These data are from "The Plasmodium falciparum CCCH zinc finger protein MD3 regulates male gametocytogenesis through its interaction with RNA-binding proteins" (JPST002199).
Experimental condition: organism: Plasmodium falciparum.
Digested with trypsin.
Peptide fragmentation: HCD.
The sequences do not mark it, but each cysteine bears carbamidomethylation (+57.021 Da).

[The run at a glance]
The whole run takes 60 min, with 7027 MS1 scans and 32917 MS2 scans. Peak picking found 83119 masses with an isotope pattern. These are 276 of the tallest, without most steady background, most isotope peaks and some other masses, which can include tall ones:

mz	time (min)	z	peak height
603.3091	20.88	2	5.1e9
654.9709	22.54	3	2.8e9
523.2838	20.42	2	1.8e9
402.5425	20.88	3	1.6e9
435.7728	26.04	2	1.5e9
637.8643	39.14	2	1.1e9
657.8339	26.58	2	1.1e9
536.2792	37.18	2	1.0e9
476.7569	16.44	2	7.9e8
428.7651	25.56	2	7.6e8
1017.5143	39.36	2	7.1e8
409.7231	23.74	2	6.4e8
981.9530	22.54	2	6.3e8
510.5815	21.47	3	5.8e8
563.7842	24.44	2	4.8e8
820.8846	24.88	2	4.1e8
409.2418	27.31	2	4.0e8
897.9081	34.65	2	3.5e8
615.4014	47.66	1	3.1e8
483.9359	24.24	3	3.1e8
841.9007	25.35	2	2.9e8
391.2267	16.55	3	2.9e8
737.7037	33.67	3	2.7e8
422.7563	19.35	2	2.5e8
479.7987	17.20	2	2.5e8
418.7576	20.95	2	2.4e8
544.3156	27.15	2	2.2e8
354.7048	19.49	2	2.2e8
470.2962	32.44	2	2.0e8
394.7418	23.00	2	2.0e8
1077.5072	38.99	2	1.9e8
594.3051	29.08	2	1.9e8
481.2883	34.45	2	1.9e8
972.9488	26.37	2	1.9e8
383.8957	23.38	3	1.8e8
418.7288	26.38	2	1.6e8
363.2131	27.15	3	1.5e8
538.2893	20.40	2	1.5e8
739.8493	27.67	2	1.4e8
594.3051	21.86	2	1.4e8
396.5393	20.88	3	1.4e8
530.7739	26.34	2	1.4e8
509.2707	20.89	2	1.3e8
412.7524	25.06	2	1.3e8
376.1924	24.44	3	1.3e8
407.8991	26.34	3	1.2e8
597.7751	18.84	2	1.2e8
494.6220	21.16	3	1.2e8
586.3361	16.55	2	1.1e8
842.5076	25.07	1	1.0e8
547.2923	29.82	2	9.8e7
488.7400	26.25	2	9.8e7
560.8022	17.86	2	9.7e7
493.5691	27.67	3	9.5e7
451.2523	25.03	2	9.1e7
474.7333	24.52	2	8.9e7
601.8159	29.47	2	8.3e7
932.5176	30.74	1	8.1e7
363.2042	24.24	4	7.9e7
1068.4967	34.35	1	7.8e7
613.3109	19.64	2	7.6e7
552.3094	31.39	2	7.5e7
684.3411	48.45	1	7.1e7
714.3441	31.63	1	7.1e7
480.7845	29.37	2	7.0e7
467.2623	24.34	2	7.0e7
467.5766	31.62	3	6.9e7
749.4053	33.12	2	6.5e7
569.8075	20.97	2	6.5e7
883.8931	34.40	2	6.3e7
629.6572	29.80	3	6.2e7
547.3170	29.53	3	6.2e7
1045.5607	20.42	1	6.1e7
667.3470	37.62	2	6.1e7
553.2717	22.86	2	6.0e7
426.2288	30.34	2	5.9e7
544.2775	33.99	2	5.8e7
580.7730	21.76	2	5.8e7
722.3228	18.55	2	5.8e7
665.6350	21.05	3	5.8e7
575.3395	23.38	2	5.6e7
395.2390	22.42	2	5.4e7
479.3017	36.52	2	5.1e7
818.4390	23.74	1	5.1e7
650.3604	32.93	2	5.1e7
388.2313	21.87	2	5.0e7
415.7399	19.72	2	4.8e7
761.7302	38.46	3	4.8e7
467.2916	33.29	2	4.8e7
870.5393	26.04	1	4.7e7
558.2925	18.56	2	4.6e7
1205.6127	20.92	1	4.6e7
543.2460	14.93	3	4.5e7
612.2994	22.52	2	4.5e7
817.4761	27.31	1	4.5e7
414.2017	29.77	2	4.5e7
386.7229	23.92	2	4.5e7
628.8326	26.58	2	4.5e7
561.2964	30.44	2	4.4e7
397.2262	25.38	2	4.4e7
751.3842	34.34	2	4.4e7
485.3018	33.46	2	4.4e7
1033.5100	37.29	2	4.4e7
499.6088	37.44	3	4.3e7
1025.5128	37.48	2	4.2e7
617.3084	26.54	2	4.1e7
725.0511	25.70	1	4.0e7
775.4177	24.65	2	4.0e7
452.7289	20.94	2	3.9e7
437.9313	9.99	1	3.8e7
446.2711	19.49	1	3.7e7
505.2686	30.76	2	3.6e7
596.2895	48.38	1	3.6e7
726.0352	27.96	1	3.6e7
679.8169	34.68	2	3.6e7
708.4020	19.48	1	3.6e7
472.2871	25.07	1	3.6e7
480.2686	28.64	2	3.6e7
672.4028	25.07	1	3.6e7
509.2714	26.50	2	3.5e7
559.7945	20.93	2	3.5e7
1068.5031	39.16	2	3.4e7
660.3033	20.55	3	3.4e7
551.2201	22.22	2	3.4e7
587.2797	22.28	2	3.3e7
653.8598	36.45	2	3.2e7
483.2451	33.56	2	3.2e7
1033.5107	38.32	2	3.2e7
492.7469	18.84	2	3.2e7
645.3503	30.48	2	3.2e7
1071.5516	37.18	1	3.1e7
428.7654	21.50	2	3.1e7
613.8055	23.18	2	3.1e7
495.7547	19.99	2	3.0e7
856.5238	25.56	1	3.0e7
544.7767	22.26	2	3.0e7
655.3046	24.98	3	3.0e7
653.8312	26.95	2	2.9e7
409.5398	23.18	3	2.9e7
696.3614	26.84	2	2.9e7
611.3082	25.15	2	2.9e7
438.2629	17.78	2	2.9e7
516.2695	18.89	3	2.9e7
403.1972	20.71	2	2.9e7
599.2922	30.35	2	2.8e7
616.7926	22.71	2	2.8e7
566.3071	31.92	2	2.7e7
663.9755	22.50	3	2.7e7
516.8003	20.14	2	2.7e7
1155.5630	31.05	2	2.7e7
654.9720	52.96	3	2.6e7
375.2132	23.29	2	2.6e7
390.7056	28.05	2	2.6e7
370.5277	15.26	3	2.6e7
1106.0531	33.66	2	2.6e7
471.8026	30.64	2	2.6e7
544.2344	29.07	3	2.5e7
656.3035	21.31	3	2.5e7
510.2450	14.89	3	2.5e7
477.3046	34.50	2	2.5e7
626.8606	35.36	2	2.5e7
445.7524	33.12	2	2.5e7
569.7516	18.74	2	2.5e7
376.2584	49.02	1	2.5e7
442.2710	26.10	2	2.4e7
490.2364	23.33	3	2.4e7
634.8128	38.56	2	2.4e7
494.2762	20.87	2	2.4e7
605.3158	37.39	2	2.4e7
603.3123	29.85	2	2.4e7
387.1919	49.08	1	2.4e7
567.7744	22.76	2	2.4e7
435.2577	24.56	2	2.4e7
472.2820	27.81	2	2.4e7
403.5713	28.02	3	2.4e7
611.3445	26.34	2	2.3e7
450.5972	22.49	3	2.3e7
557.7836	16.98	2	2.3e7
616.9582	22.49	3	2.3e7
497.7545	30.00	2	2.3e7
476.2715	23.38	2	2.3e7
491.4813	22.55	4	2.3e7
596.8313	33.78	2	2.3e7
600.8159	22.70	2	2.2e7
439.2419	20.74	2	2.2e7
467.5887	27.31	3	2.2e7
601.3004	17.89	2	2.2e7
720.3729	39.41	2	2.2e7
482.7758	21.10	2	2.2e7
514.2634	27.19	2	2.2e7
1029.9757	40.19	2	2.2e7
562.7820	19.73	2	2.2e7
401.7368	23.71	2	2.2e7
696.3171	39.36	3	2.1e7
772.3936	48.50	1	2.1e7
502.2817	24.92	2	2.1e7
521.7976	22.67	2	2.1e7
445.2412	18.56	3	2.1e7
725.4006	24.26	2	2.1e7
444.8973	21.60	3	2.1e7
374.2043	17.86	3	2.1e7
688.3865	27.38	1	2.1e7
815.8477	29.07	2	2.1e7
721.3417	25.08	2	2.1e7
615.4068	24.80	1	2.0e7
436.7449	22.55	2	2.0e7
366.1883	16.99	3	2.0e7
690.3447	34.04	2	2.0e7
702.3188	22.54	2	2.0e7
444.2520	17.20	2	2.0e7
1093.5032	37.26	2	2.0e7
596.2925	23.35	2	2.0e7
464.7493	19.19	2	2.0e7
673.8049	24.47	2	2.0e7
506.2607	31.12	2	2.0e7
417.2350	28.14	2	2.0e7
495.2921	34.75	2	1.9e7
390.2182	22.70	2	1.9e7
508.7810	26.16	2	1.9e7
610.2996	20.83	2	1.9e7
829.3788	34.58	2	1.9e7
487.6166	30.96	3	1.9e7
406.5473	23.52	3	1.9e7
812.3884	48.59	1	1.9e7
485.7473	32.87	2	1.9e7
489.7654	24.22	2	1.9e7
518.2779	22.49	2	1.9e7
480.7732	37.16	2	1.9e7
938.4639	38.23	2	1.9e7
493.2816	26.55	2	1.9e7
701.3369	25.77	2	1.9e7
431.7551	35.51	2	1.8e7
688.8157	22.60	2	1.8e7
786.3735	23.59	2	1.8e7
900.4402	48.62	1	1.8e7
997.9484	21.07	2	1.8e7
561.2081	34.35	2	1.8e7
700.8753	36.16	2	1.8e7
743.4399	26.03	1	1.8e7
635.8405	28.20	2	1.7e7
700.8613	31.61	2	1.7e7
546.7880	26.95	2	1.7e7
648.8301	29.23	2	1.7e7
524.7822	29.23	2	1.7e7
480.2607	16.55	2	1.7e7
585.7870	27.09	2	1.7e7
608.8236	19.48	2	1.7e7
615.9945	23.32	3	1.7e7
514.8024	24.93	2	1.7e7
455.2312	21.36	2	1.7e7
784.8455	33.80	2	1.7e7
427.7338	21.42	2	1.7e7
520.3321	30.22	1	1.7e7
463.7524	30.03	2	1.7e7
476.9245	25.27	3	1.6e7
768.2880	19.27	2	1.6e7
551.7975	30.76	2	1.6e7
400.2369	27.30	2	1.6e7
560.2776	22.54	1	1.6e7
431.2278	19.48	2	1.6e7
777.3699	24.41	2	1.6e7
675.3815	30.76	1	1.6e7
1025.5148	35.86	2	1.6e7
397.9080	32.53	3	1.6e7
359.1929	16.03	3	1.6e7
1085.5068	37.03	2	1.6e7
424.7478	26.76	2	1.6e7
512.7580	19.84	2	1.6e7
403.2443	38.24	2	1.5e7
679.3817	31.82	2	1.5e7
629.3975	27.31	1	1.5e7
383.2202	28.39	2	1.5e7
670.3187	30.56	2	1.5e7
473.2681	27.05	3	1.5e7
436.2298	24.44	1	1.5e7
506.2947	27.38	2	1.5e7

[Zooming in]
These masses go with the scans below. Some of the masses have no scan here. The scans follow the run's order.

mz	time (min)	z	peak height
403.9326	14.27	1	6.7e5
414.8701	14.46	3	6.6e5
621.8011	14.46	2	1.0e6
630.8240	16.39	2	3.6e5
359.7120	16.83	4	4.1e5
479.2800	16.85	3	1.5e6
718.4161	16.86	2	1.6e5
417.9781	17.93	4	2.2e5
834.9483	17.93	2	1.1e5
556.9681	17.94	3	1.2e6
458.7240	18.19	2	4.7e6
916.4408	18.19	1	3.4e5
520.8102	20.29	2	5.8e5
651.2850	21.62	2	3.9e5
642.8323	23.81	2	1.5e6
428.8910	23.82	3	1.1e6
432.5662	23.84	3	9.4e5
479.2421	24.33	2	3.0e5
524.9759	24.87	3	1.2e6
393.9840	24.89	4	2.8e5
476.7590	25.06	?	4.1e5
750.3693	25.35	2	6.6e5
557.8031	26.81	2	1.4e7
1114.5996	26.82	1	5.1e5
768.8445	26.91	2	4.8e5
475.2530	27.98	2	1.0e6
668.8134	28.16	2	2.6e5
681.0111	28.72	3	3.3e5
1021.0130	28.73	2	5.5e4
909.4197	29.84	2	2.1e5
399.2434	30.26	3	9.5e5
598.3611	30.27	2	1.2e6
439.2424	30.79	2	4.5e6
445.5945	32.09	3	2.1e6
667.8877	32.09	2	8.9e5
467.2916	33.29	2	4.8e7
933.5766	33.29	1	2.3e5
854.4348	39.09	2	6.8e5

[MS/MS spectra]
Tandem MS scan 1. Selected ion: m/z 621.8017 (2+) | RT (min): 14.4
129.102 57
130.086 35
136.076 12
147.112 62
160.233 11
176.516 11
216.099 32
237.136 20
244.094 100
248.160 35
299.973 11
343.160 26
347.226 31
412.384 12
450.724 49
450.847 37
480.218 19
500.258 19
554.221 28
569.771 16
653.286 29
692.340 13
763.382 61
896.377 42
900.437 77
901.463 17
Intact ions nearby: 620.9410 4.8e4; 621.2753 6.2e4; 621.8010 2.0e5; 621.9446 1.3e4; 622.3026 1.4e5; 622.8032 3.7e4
Ion assignments:
147.112  y1
248.160  y2
347.226  y3
692.340  y6
763.382  y7
900.437  y8
450.724  y8 2+
500.258  y9 2+
244.094  b2
343.160  b3
480.218  b4
896.377  b8
129.102  y1-H2O
130.086  y1-NH3
216.099  a2
237.136  int(VH)
Top candidate: NEVHAETDVTK 0.99

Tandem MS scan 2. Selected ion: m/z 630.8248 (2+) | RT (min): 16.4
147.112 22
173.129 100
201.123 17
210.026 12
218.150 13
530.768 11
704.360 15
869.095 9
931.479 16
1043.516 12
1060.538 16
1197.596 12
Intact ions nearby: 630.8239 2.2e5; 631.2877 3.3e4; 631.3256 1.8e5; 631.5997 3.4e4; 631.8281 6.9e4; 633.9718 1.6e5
Ion assignments:
147.112  y1
218.150  y2
704.360  y6
931.479  y8
1060.538  y9
530.768  y9 2+
201.123  b2
1043.516  b9
173.129  a2
Top candidate: SIENLNKEDAK 0.99

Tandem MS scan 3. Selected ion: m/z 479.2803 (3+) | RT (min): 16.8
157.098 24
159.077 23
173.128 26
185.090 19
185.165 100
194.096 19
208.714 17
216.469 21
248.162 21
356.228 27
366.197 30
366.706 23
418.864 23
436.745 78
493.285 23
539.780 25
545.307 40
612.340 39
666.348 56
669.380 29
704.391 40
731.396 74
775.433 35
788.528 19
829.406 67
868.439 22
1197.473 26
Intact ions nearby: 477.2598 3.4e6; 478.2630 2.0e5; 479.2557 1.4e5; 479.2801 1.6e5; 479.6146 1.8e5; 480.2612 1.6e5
Ion assignments:
248.162  y2
731.396  y7
366.197  y7 2+
868.439  y8
612.340  y11 2+
545.307  b10 2+
539.780  y10-NH3 2+
185.165  a2
356.228  int(KQV)
493.285  int(KQVH)
Top candidate: VLKQVHPETGVTK 0.90

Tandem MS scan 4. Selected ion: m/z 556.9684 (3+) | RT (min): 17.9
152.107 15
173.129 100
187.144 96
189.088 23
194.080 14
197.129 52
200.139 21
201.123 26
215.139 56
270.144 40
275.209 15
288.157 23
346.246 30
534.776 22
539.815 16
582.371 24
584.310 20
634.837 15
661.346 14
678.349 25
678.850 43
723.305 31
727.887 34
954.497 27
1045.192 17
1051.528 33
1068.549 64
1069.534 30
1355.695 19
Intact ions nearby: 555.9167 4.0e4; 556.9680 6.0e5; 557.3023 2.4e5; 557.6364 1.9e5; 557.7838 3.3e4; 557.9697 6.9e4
Ion assignments:
275.209  y2
346.246  y3
582.371  y5
954.497  y8
1068.549  y9
534.776  y9 2+
584.310  y10 2+
634.837  y11 2+
1355.695  y12
678.349  y12 2+
727.887  y13 2+
215.139  b2
1051.528  y9-NH3
197.129  b2-H2O
1069.534  b10-H2O
187.144  a2
173.129  int(TV-CO)
189.088  int(ST)
200.139  int(AK)
201.123  int(TV)
270.144  int(TVS-H2O)
288.157  int(TVS)
Top candidate: ITVSTVNNEEHVAKK 0.99

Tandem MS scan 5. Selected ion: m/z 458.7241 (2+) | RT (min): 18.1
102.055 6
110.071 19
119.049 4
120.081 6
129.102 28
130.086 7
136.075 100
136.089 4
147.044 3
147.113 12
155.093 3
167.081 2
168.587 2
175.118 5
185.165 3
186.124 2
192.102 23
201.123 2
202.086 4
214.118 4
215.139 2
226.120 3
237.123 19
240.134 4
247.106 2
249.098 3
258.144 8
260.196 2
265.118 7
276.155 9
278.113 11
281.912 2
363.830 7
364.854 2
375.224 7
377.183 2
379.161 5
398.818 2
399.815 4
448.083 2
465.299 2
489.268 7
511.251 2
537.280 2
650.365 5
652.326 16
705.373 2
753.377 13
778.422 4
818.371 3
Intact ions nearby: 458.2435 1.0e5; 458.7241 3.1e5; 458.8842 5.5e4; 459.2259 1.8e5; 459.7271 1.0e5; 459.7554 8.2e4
Ion assignments:
147.113  y1
276.155  y2
375.224  y3
489.268  y4
652.326  y5
753.377  y6
265.118  b2
129.102  y1-H2O
130.086  y1-NH3
258.144  y2-H2O
247.106  b2-H2O
237.123  a2
186.124  int(NV-CO)
214.118  int(NV)
278.113  int(YN)
377.183  int(YNV)
379.161  int(TYN)
102.055  imm(E)
136.075  imm(Y)
Top candidate: YTYNVEK 0.99

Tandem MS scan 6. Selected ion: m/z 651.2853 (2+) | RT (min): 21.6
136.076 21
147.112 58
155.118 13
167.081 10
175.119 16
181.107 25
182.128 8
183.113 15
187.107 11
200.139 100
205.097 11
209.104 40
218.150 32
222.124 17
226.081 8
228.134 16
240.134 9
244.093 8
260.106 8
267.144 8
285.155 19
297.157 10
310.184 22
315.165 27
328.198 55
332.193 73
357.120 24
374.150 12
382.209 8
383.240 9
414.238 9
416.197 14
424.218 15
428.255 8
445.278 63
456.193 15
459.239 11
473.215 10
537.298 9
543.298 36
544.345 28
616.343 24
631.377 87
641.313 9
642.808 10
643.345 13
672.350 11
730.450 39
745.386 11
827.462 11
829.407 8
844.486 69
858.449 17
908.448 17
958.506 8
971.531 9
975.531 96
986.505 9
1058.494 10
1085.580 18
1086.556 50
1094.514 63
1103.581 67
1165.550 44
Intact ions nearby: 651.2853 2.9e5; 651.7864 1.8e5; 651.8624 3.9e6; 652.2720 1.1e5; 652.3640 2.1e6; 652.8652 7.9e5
Ion assignments:
147.112  y1
424.218  y3
537.298  y4
829.407  y6
244.093  b2
226.081  b2-H2O
136.076  imm(Y)
Top candidate: NEDNEYINYK 0.90
Likely interfering peptide: AKQMNVSVINAK/2 at m/z 651.86, with b2 200.139, y2 218.150, b3 328.198, y3 332.193, y4 445.278, b4 459.239, y5 544.345, y6 631.377, b6 672.350, y8 844.486, b8 858.449, b9 971.531, y9 975.531, b10 1085.580, y10 1103.581

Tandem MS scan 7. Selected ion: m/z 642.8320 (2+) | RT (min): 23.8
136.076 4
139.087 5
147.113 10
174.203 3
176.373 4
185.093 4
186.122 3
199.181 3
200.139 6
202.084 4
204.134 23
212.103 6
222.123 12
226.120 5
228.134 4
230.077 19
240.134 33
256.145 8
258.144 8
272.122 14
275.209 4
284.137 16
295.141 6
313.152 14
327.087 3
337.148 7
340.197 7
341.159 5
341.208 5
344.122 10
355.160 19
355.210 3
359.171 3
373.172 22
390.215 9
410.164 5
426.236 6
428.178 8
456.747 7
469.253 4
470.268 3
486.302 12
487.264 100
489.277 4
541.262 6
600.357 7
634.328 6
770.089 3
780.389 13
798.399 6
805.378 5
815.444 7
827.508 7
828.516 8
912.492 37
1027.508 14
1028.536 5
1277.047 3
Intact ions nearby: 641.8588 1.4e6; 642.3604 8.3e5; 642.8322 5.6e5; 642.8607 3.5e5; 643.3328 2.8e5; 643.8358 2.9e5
Ion assignments:
147.113  y1
204.134  y2
390.215  y3
487.264  y4
600.357  y5
815.444  y7
912.492  y8
456.747  y8 2+
1027.508  y9
258.144  b2
373.172  b3
798.399  b7
541.262  b9 2+
186.122  y2-H2O
469.253  y4-H2O
240.134  b2-H2O
355.160  b3-H2O
780.389  b7-H2O
634.328  precursor-NH3 2+
185.093  int(PS)
256.145  int(PW-CO)
284.137  int(PW)
295.141  int(PSQ-H2O)
313.152  int(PSQ)
341.159  int(PWG)
426.236  int(PSQI)
428.178  int(DPSQ)
Top candidate: EKDPSQIPWGK 0.99

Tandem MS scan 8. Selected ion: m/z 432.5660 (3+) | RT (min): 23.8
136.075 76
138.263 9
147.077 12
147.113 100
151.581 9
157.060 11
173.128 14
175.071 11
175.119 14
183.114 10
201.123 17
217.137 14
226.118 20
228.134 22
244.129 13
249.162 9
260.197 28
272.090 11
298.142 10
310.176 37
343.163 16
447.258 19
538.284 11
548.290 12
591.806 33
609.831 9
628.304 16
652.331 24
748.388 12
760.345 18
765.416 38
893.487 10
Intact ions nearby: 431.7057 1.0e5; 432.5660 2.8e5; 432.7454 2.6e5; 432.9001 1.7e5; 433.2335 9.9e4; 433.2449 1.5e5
Ion assignments:
147.113  y1
310.176  y2
538.284  y4
652.331  y5
765.416  y6
447.258  y7 2+
548.290  y9 2+
591.806  y10 2+
201.123  b2
147.077  y2-NH3 2+
748.388  y6-NH3
183.114  b2-H2O
173.128  a2
157.060  int(SS-H2O)
175.071  int(SS)
228.134  int(LN)
244.129  int(DK)
343.163  int(LND)
136.075  imm(Y)
Top candidate: ISSDKLNDLYK 0.99

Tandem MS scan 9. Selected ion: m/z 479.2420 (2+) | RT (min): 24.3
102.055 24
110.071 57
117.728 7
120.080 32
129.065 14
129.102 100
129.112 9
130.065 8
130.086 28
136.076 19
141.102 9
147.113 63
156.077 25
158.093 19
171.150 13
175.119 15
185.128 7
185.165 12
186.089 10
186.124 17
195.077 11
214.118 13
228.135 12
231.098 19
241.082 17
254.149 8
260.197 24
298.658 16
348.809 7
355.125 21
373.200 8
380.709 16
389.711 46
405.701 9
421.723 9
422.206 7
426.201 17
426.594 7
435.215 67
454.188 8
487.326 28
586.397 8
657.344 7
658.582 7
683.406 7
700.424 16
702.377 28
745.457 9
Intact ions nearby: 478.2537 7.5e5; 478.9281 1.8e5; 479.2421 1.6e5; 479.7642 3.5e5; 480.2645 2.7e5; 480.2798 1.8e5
Ion assignments: none made
Top candidate: none found

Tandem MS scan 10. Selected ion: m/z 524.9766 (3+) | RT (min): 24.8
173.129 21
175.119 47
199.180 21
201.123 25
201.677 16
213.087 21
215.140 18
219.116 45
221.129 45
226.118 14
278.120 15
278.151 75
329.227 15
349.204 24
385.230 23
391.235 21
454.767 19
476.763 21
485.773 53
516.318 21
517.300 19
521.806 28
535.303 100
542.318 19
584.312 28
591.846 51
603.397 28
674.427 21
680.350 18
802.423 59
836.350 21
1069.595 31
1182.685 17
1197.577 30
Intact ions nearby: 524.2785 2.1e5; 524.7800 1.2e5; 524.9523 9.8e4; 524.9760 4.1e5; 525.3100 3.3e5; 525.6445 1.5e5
Ion assignments:
278.151  y2
391.235  y3
603.397  y5
674.427  y6
201.123  b2
349.204  b6 2+
485.773  b9 2+
1069.595  b10
535.303  b10 2+
1182.685  b11
591.846  b11 2+
476.763  b9-H2O 2+
173.129  a2
329.227  a3
213.087  int(PD)
Top candidate: ISRKPDTTAVIIMK 0.99

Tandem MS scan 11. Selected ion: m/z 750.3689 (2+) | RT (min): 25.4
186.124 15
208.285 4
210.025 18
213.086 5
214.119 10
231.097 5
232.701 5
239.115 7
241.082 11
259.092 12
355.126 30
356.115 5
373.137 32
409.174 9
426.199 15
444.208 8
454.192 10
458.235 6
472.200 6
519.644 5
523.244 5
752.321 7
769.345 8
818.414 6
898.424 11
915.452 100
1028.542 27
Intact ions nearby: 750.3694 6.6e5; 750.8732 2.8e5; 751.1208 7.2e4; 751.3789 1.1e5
Ion assignments:
818.414  y7
915.452  y8
458.235  y8 2+
1028.542  y9
259.092  b2
373.137  b3
472.200  b4
898.424  y8-NH3
241.082  b2-H2O
355.126  b3-H2O
356.115  b3-NH3
454.192  b4-H2O
231.097  a2
444.208  a4
186.124  int(NV-CO)
214.119  int(NV)
Top candidate: EENVLPTNNLNDK 0.90

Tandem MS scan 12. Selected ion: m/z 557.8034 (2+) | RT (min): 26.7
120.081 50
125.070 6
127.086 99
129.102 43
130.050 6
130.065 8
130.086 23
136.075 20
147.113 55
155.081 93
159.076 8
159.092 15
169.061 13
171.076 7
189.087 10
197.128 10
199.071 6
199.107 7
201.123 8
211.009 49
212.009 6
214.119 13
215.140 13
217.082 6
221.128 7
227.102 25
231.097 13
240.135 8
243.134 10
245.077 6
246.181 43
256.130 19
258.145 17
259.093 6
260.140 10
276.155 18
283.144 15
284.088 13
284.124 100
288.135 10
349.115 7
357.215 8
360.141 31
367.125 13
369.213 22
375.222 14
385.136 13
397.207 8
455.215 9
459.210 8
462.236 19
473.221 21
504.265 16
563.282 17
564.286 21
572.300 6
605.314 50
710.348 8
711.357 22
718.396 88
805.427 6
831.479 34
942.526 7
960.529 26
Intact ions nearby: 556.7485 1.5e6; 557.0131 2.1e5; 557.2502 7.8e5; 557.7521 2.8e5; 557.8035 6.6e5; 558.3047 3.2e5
Ion assignments:
147.113  y1
246.181  y2
375.222  y3
504.265  y4
605.314  y5
718.396  y6
831.479  y7
960.529  y8
155.081  b2
284.124  b3
397.207  b4
129.102  y1-H2O
130.086  y1-NH3
357.215  y3-H2O
127.086  a2
256.130  a3
369.213  a4
197.128  int(IT-H2O)
199.107  int(PE-CO)
215.140  int(IT)
227.102  int(PE)
231.097  int(TE)
243.134  int(EI)
259.093  int(EE)
360.141  int(TEE)
459.210  int(TEEV)
473.221  int(ITEE)
Top candidate: GPEIITEEVK 0.99

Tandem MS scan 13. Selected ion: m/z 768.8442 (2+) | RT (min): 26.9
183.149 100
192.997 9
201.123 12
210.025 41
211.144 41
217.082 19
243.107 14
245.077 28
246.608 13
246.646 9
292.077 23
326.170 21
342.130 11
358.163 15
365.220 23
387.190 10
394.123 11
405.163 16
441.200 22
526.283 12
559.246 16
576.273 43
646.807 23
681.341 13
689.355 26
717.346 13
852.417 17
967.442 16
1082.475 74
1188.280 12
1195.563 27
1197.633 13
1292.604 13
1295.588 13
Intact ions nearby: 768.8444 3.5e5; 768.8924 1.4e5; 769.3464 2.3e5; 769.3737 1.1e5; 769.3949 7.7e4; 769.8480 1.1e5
Ion assignments:
576.273  y5
689.355  y6
852.417  y7
967.442  y8
1082.475  y9
1195.563  y10
1292.604  y11
646.807  y11 2+
245.077  b2
342.130  b3
559.246  y5-NH3
217.082  a2
183.149  int(PI-CO)
211.144  int(PI)
326.170  int(PID)
394.123  int(DDY)
441.200  int(PIDD)
717.346  int(PIDDYI)
Top candidate: DEPIDDYINNNSK 0.99

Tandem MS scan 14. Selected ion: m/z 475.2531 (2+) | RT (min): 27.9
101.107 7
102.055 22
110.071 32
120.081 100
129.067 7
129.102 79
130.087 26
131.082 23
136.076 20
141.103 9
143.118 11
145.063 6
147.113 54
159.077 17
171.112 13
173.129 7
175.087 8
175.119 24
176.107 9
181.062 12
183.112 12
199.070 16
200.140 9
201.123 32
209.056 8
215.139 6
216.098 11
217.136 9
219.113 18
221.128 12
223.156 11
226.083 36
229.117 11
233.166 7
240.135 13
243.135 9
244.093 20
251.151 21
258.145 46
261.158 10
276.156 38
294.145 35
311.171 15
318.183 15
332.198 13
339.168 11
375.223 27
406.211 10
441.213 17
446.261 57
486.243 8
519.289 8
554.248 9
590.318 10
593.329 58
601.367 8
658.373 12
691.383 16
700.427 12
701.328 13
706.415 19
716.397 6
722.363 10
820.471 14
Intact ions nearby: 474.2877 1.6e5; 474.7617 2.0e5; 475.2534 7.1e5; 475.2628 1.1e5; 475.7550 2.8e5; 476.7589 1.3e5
Ion assignments:
147.113  y1
276.156  y2
375.223  y3
446.261  y4
593.329  y5
706.415  y6
244.093  b2
129.102  y1-H2O
130.087  y1-NH3
258.145  y2-H2O
226.083  b2-H2O
339.168  b3-H2O
102.055  a1
216.098  a2
143.118  int(AV-CO)
171.112  int(AV)
201.123  int(VE-CO)
219.113  int(FA)
229.117  int(VE)
233.166  int(IF-CO)
261.158  int(IF)
318.183  int(FAV)
332.198  int(IFA)
101.107  imm(K)
120.081  imm(F)
Top candidate: ENIFAVEK 0.99

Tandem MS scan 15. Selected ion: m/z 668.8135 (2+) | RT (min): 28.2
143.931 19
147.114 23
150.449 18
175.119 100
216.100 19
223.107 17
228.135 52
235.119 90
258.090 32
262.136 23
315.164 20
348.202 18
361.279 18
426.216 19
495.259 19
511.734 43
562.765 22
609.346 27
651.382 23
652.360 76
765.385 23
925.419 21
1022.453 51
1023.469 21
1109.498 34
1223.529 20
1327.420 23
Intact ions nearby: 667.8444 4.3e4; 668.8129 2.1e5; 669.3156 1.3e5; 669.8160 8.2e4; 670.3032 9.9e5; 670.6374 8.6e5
Ion assignments:
147.114  y1
262.136  y2
765.385  y6
925.419  y7
1022.453  y8
511.734  y8 2+
1109.498  y9
1223.529  y10
228.135  b2
315.164  b3
Top candidate: INSPCFDLQDK 0.99

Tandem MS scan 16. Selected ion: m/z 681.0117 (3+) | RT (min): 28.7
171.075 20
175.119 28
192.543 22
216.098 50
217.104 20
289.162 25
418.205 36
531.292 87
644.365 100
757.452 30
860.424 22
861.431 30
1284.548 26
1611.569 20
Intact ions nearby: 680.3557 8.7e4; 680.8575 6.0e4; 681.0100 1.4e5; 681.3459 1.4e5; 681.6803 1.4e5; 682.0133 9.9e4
Ion assignments:
175.119  y1
289.162  y2
418.205  y3
531.292  y4
644.365  y5
757.452  y6
216.098  b2
1284.548  b11
Top candidate: TNQDKPLNDEEILIENR 0.90

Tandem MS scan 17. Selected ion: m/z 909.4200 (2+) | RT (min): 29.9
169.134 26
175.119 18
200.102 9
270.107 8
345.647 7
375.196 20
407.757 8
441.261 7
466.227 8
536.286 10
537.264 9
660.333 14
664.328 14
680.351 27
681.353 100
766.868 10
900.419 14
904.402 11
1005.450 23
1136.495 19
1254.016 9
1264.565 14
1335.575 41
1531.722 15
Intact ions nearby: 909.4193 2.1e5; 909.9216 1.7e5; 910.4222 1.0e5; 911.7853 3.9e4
Ion assignments:
175.119  y1
375.196  y3
660.333  y6
904.402  y8
1005.450  y9
1136.495  y10
1264.565  y11
1335.575  y12
1531.722  y14
270.107  b3-NH3
466.227  b5-NH3
536.286  b6-H2O
537.264  b6-NH3
900.419  precursor-H2O 2+
200.102  int(AQ)
Top candidate: QGTPVAQMTEDAVDAER 0.99

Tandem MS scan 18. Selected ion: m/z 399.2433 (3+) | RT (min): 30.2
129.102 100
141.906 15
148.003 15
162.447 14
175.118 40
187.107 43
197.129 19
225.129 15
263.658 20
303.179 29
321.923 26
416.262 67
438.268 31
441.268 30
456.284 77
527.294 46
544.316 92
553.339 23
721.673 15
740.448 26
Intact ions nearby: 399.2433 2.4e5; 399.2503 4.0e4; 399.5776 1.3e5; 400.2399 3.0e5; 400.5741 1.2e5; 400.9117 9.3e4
Ion assignments:
175.118  y1
303.179  y2
416.262  y3
544.316  y4
740.448  y6
456.284  b4
553.339  b5
527.294  y4-NH3
438.268  b4-H2O
187.107  a2
197.129  int(PV)
Top candidate: DVKLPVQLQR 0.99

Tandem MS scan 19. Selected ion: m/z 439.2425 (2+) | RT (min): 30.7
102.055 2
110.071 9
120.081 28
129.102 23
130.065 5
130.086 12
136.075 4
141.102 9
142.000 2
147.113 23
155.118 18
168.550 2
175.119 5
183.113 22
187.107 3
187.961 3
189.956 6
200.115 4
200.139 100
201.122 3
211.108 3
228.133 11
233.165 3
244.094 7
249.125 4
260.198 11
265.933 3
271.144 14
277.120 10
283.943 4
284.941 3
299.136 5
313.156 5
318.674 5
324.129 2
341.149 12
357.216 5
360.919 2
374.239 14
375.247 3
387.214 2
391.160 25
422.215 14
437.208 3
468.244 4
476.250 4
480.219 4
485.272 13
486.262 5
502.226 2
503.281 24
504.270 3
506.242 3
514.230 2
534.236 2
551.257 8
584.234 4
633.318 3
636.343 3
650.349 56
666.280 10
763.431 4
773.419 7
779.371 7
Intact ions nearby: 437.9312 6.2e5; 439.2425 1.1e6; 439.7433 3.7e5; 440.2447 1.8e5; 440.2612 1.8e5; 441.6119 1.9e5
Ion assignments:
147.113  y1
260.198  y2
374.239  y3
503.281  y4
650.349  y5
763.431  y6
228.133  b2
129.102  y1-H2O
130.086  y1-NH3
357.216  y3-NH3
485.272  y4-H2O
633.318  y5-NH3
211.108  b2-NH3
200.139  a2
244.094  int(EN)
249.125  int(FE-CO)
277.120  int(FE)
391.160  int(FEN)
102.055  imm(E)
120.081  imm(F)
Top candidate: NLFENLK 0.75; else NIFENIK 0.25
These differ only by I and L, which have the same mass.

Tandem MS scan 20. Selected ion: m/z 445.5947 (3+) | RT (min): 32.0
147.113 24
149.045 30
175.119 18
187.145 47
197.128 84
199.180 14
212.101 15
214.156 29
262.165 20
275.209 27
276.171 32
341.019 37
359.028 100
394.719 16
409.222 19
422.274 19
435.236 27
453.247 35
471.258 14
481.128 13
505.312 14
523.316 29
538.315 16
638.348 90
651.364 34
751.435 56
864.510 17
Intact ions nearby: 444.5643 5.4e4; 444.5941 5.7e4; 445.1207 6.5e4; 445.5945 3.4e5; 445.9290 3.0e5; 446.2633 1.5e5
Ion assignments:
147.113  y1
275.209  y2
422.274  y3
523.316  y4
262.165  y4 2+
638.348  y5
751.435  y6
864.510  y7
471.258  b4
505.312  y4-H2O
538.315  y9-H2O 2+
453.247  b4-H2O
214.156  a2
276.171  int(FK)
Top candidate: QIQTLIDTFKK 0.99

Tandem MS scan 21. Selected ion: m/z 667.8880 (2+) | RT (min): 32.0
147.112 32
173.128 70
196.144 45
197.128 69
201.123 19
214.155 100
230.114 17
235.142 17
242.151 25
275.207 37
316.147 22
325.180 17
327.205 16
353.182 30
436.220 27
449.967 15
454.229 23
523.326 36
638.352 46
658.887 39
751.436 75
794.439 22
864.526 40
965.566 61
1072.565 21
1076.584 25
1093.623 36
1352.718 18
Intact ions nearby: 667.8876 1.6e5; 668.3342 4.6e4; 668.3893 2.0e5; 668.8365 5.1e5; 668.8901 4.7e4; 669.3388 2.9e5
The same neutral mass as scan 20, at another charge and at about the same time. The peaks in common include that scan's y1, y2, y4, y5, y6 and y7.
Ion assignments:
147.112  y1
275.207  y2
523.326  y4
638.352  y5
751.436  y6
864.526  y7
965.566  y8
1093.623  y9
242.151  b2
1076.584  y9-NH3
353.182  b3-NH3
454.229  b4-NH3
794.439  b7-H2O
214.155  a2
658.887  precursor-H2O 2+
230.114  int(QT)
Top candidate: QIQTLIDTFKK 0.99

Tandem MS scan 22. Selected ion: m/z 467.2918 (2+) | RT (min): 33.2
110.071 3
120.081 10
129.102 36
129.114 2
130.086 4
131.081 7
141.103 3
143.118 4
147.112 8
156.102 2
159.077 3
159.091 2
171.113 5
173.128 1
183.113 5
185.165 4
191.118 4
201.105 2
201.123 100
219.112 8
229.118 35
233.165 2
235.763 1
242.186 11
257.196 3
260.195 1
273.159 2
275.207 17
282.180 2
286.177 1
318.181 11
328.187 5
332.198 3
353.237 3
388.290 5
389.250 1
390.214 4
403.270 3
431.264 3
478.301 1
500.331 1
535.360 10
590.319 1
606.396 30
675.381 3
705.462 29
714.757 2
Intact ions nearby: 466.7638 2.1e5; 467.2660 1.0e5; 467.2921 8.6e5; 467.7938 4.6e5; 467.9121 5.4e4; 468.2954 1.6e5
Ion assignments:
147.112  y1
275.207  y2
388.290  y3
535.360  y4
606.396  y5
705.462  y6
353.237  y6 2+
229.118  b2
328.187  b3
129.102  y1-H2O
130.086  y1-NH3
257.196  y2-H2O
201.123  a2
143.118  int(VA-CO)
171.113  int(VA)
191.118  int(AF-CO)
219.112  int(AF)
242.186  int(LK)
318.181  int(VAF)
332.198  int(AFL)
431.264  int(LVAF)
120.081  imm(F)
Top candidate: DLVAFLKK 0.99

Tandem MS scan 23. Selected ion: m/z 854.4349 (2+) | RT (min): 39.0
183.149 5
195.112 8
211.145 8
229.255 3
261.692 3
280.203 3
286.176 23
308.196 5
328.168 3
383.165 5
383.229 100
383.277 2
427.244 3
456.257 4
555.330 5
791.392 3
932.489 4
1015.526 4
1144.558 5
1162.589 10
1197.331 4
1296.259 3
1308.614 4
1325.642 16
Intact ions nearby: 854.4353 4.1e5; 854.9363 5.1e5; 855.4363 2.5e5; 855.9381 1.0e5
Ion assignments:
286.176  y3
383.229  y4
456.257  b4
555.330  b5
932.489  b8
1162.589  b10
1325.642  b11
1015.526  b9-H2O
1144.558  b10-H2O
1308.614  b11-NH3
183.149  int(PL-CO)
195.112  int(PP)
211.145  int(PL)
308.196  int(PPL)
328.168  int(PMV)
Top candidate: KPMVVETFTEYPPLG 0.90

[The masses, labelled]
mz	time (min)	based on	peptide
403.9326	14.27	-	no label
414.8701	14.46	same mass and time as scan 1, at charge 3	NEVHAETDVTK
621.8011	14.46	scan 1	NEVHAETDVTK
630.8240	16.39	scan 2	SIENLNKEDAK
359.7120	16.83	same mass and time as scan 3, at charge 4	VLKQVHPETGVTK
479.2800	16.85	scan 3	VLKQVHPETGVTK
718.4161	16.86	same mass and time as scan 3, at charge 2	VLKQVHPETGVTK
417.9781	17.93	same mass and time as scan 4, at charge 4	ITVSTVNNEEHVAKK
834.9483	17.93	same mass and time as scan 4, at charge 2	ITVSTVNNEEHVAKK
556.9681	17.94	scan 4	ITVSTVNNEEHVAKK
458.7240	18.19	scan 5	YTYNVEK
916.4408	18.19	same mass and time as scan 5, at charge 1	YTYNVEK
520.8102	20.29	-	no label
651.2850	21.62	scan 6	NEDNEYINYK
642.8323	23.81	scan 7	EKDPSQIPWGK
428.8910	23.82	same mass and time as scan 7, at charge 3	EKDPSQIPWGK
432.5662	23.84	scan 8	ISSDKLNDLYK
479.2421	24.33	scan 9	no label
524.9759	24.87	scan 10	ISRKPDTTAVIIMK
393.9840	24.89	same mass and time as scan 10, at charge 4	ISRKPDTTAVIIMK
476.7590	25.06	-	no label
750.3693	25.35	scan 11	EENVLPTNNLNDK
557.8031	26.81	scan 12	GPEIITEEVK
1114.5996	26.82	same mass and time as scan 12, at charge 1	GPEIITEEVK
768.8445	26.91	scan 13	DEPIDDYINNNSK
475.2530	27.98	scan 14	ENIFAVEK
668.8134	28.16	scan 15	INSPCFDLQDK
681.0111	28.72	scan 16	TNQDKPLNDEEILIENR
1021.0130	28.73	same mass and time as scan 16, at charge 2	TNQDKPLNDEEILIENR
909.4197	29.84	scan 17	QGTPVAQMTEDAVDAER
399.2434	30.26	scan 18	DVKLPVQLQR
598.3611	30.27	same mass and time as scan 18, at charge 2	DVKLPVQLQR
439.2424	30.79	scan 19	NLFENLK (I or L uncertain)
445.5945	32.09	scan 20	QIQTLIDTFKK
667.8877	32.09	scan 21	QIQTLIDTFKK
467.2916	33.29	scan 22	DLVAFLKK
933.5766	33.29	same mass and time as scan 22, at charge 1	DLVAFLKK
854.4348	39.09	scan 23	KPMVVETFTEYPPLG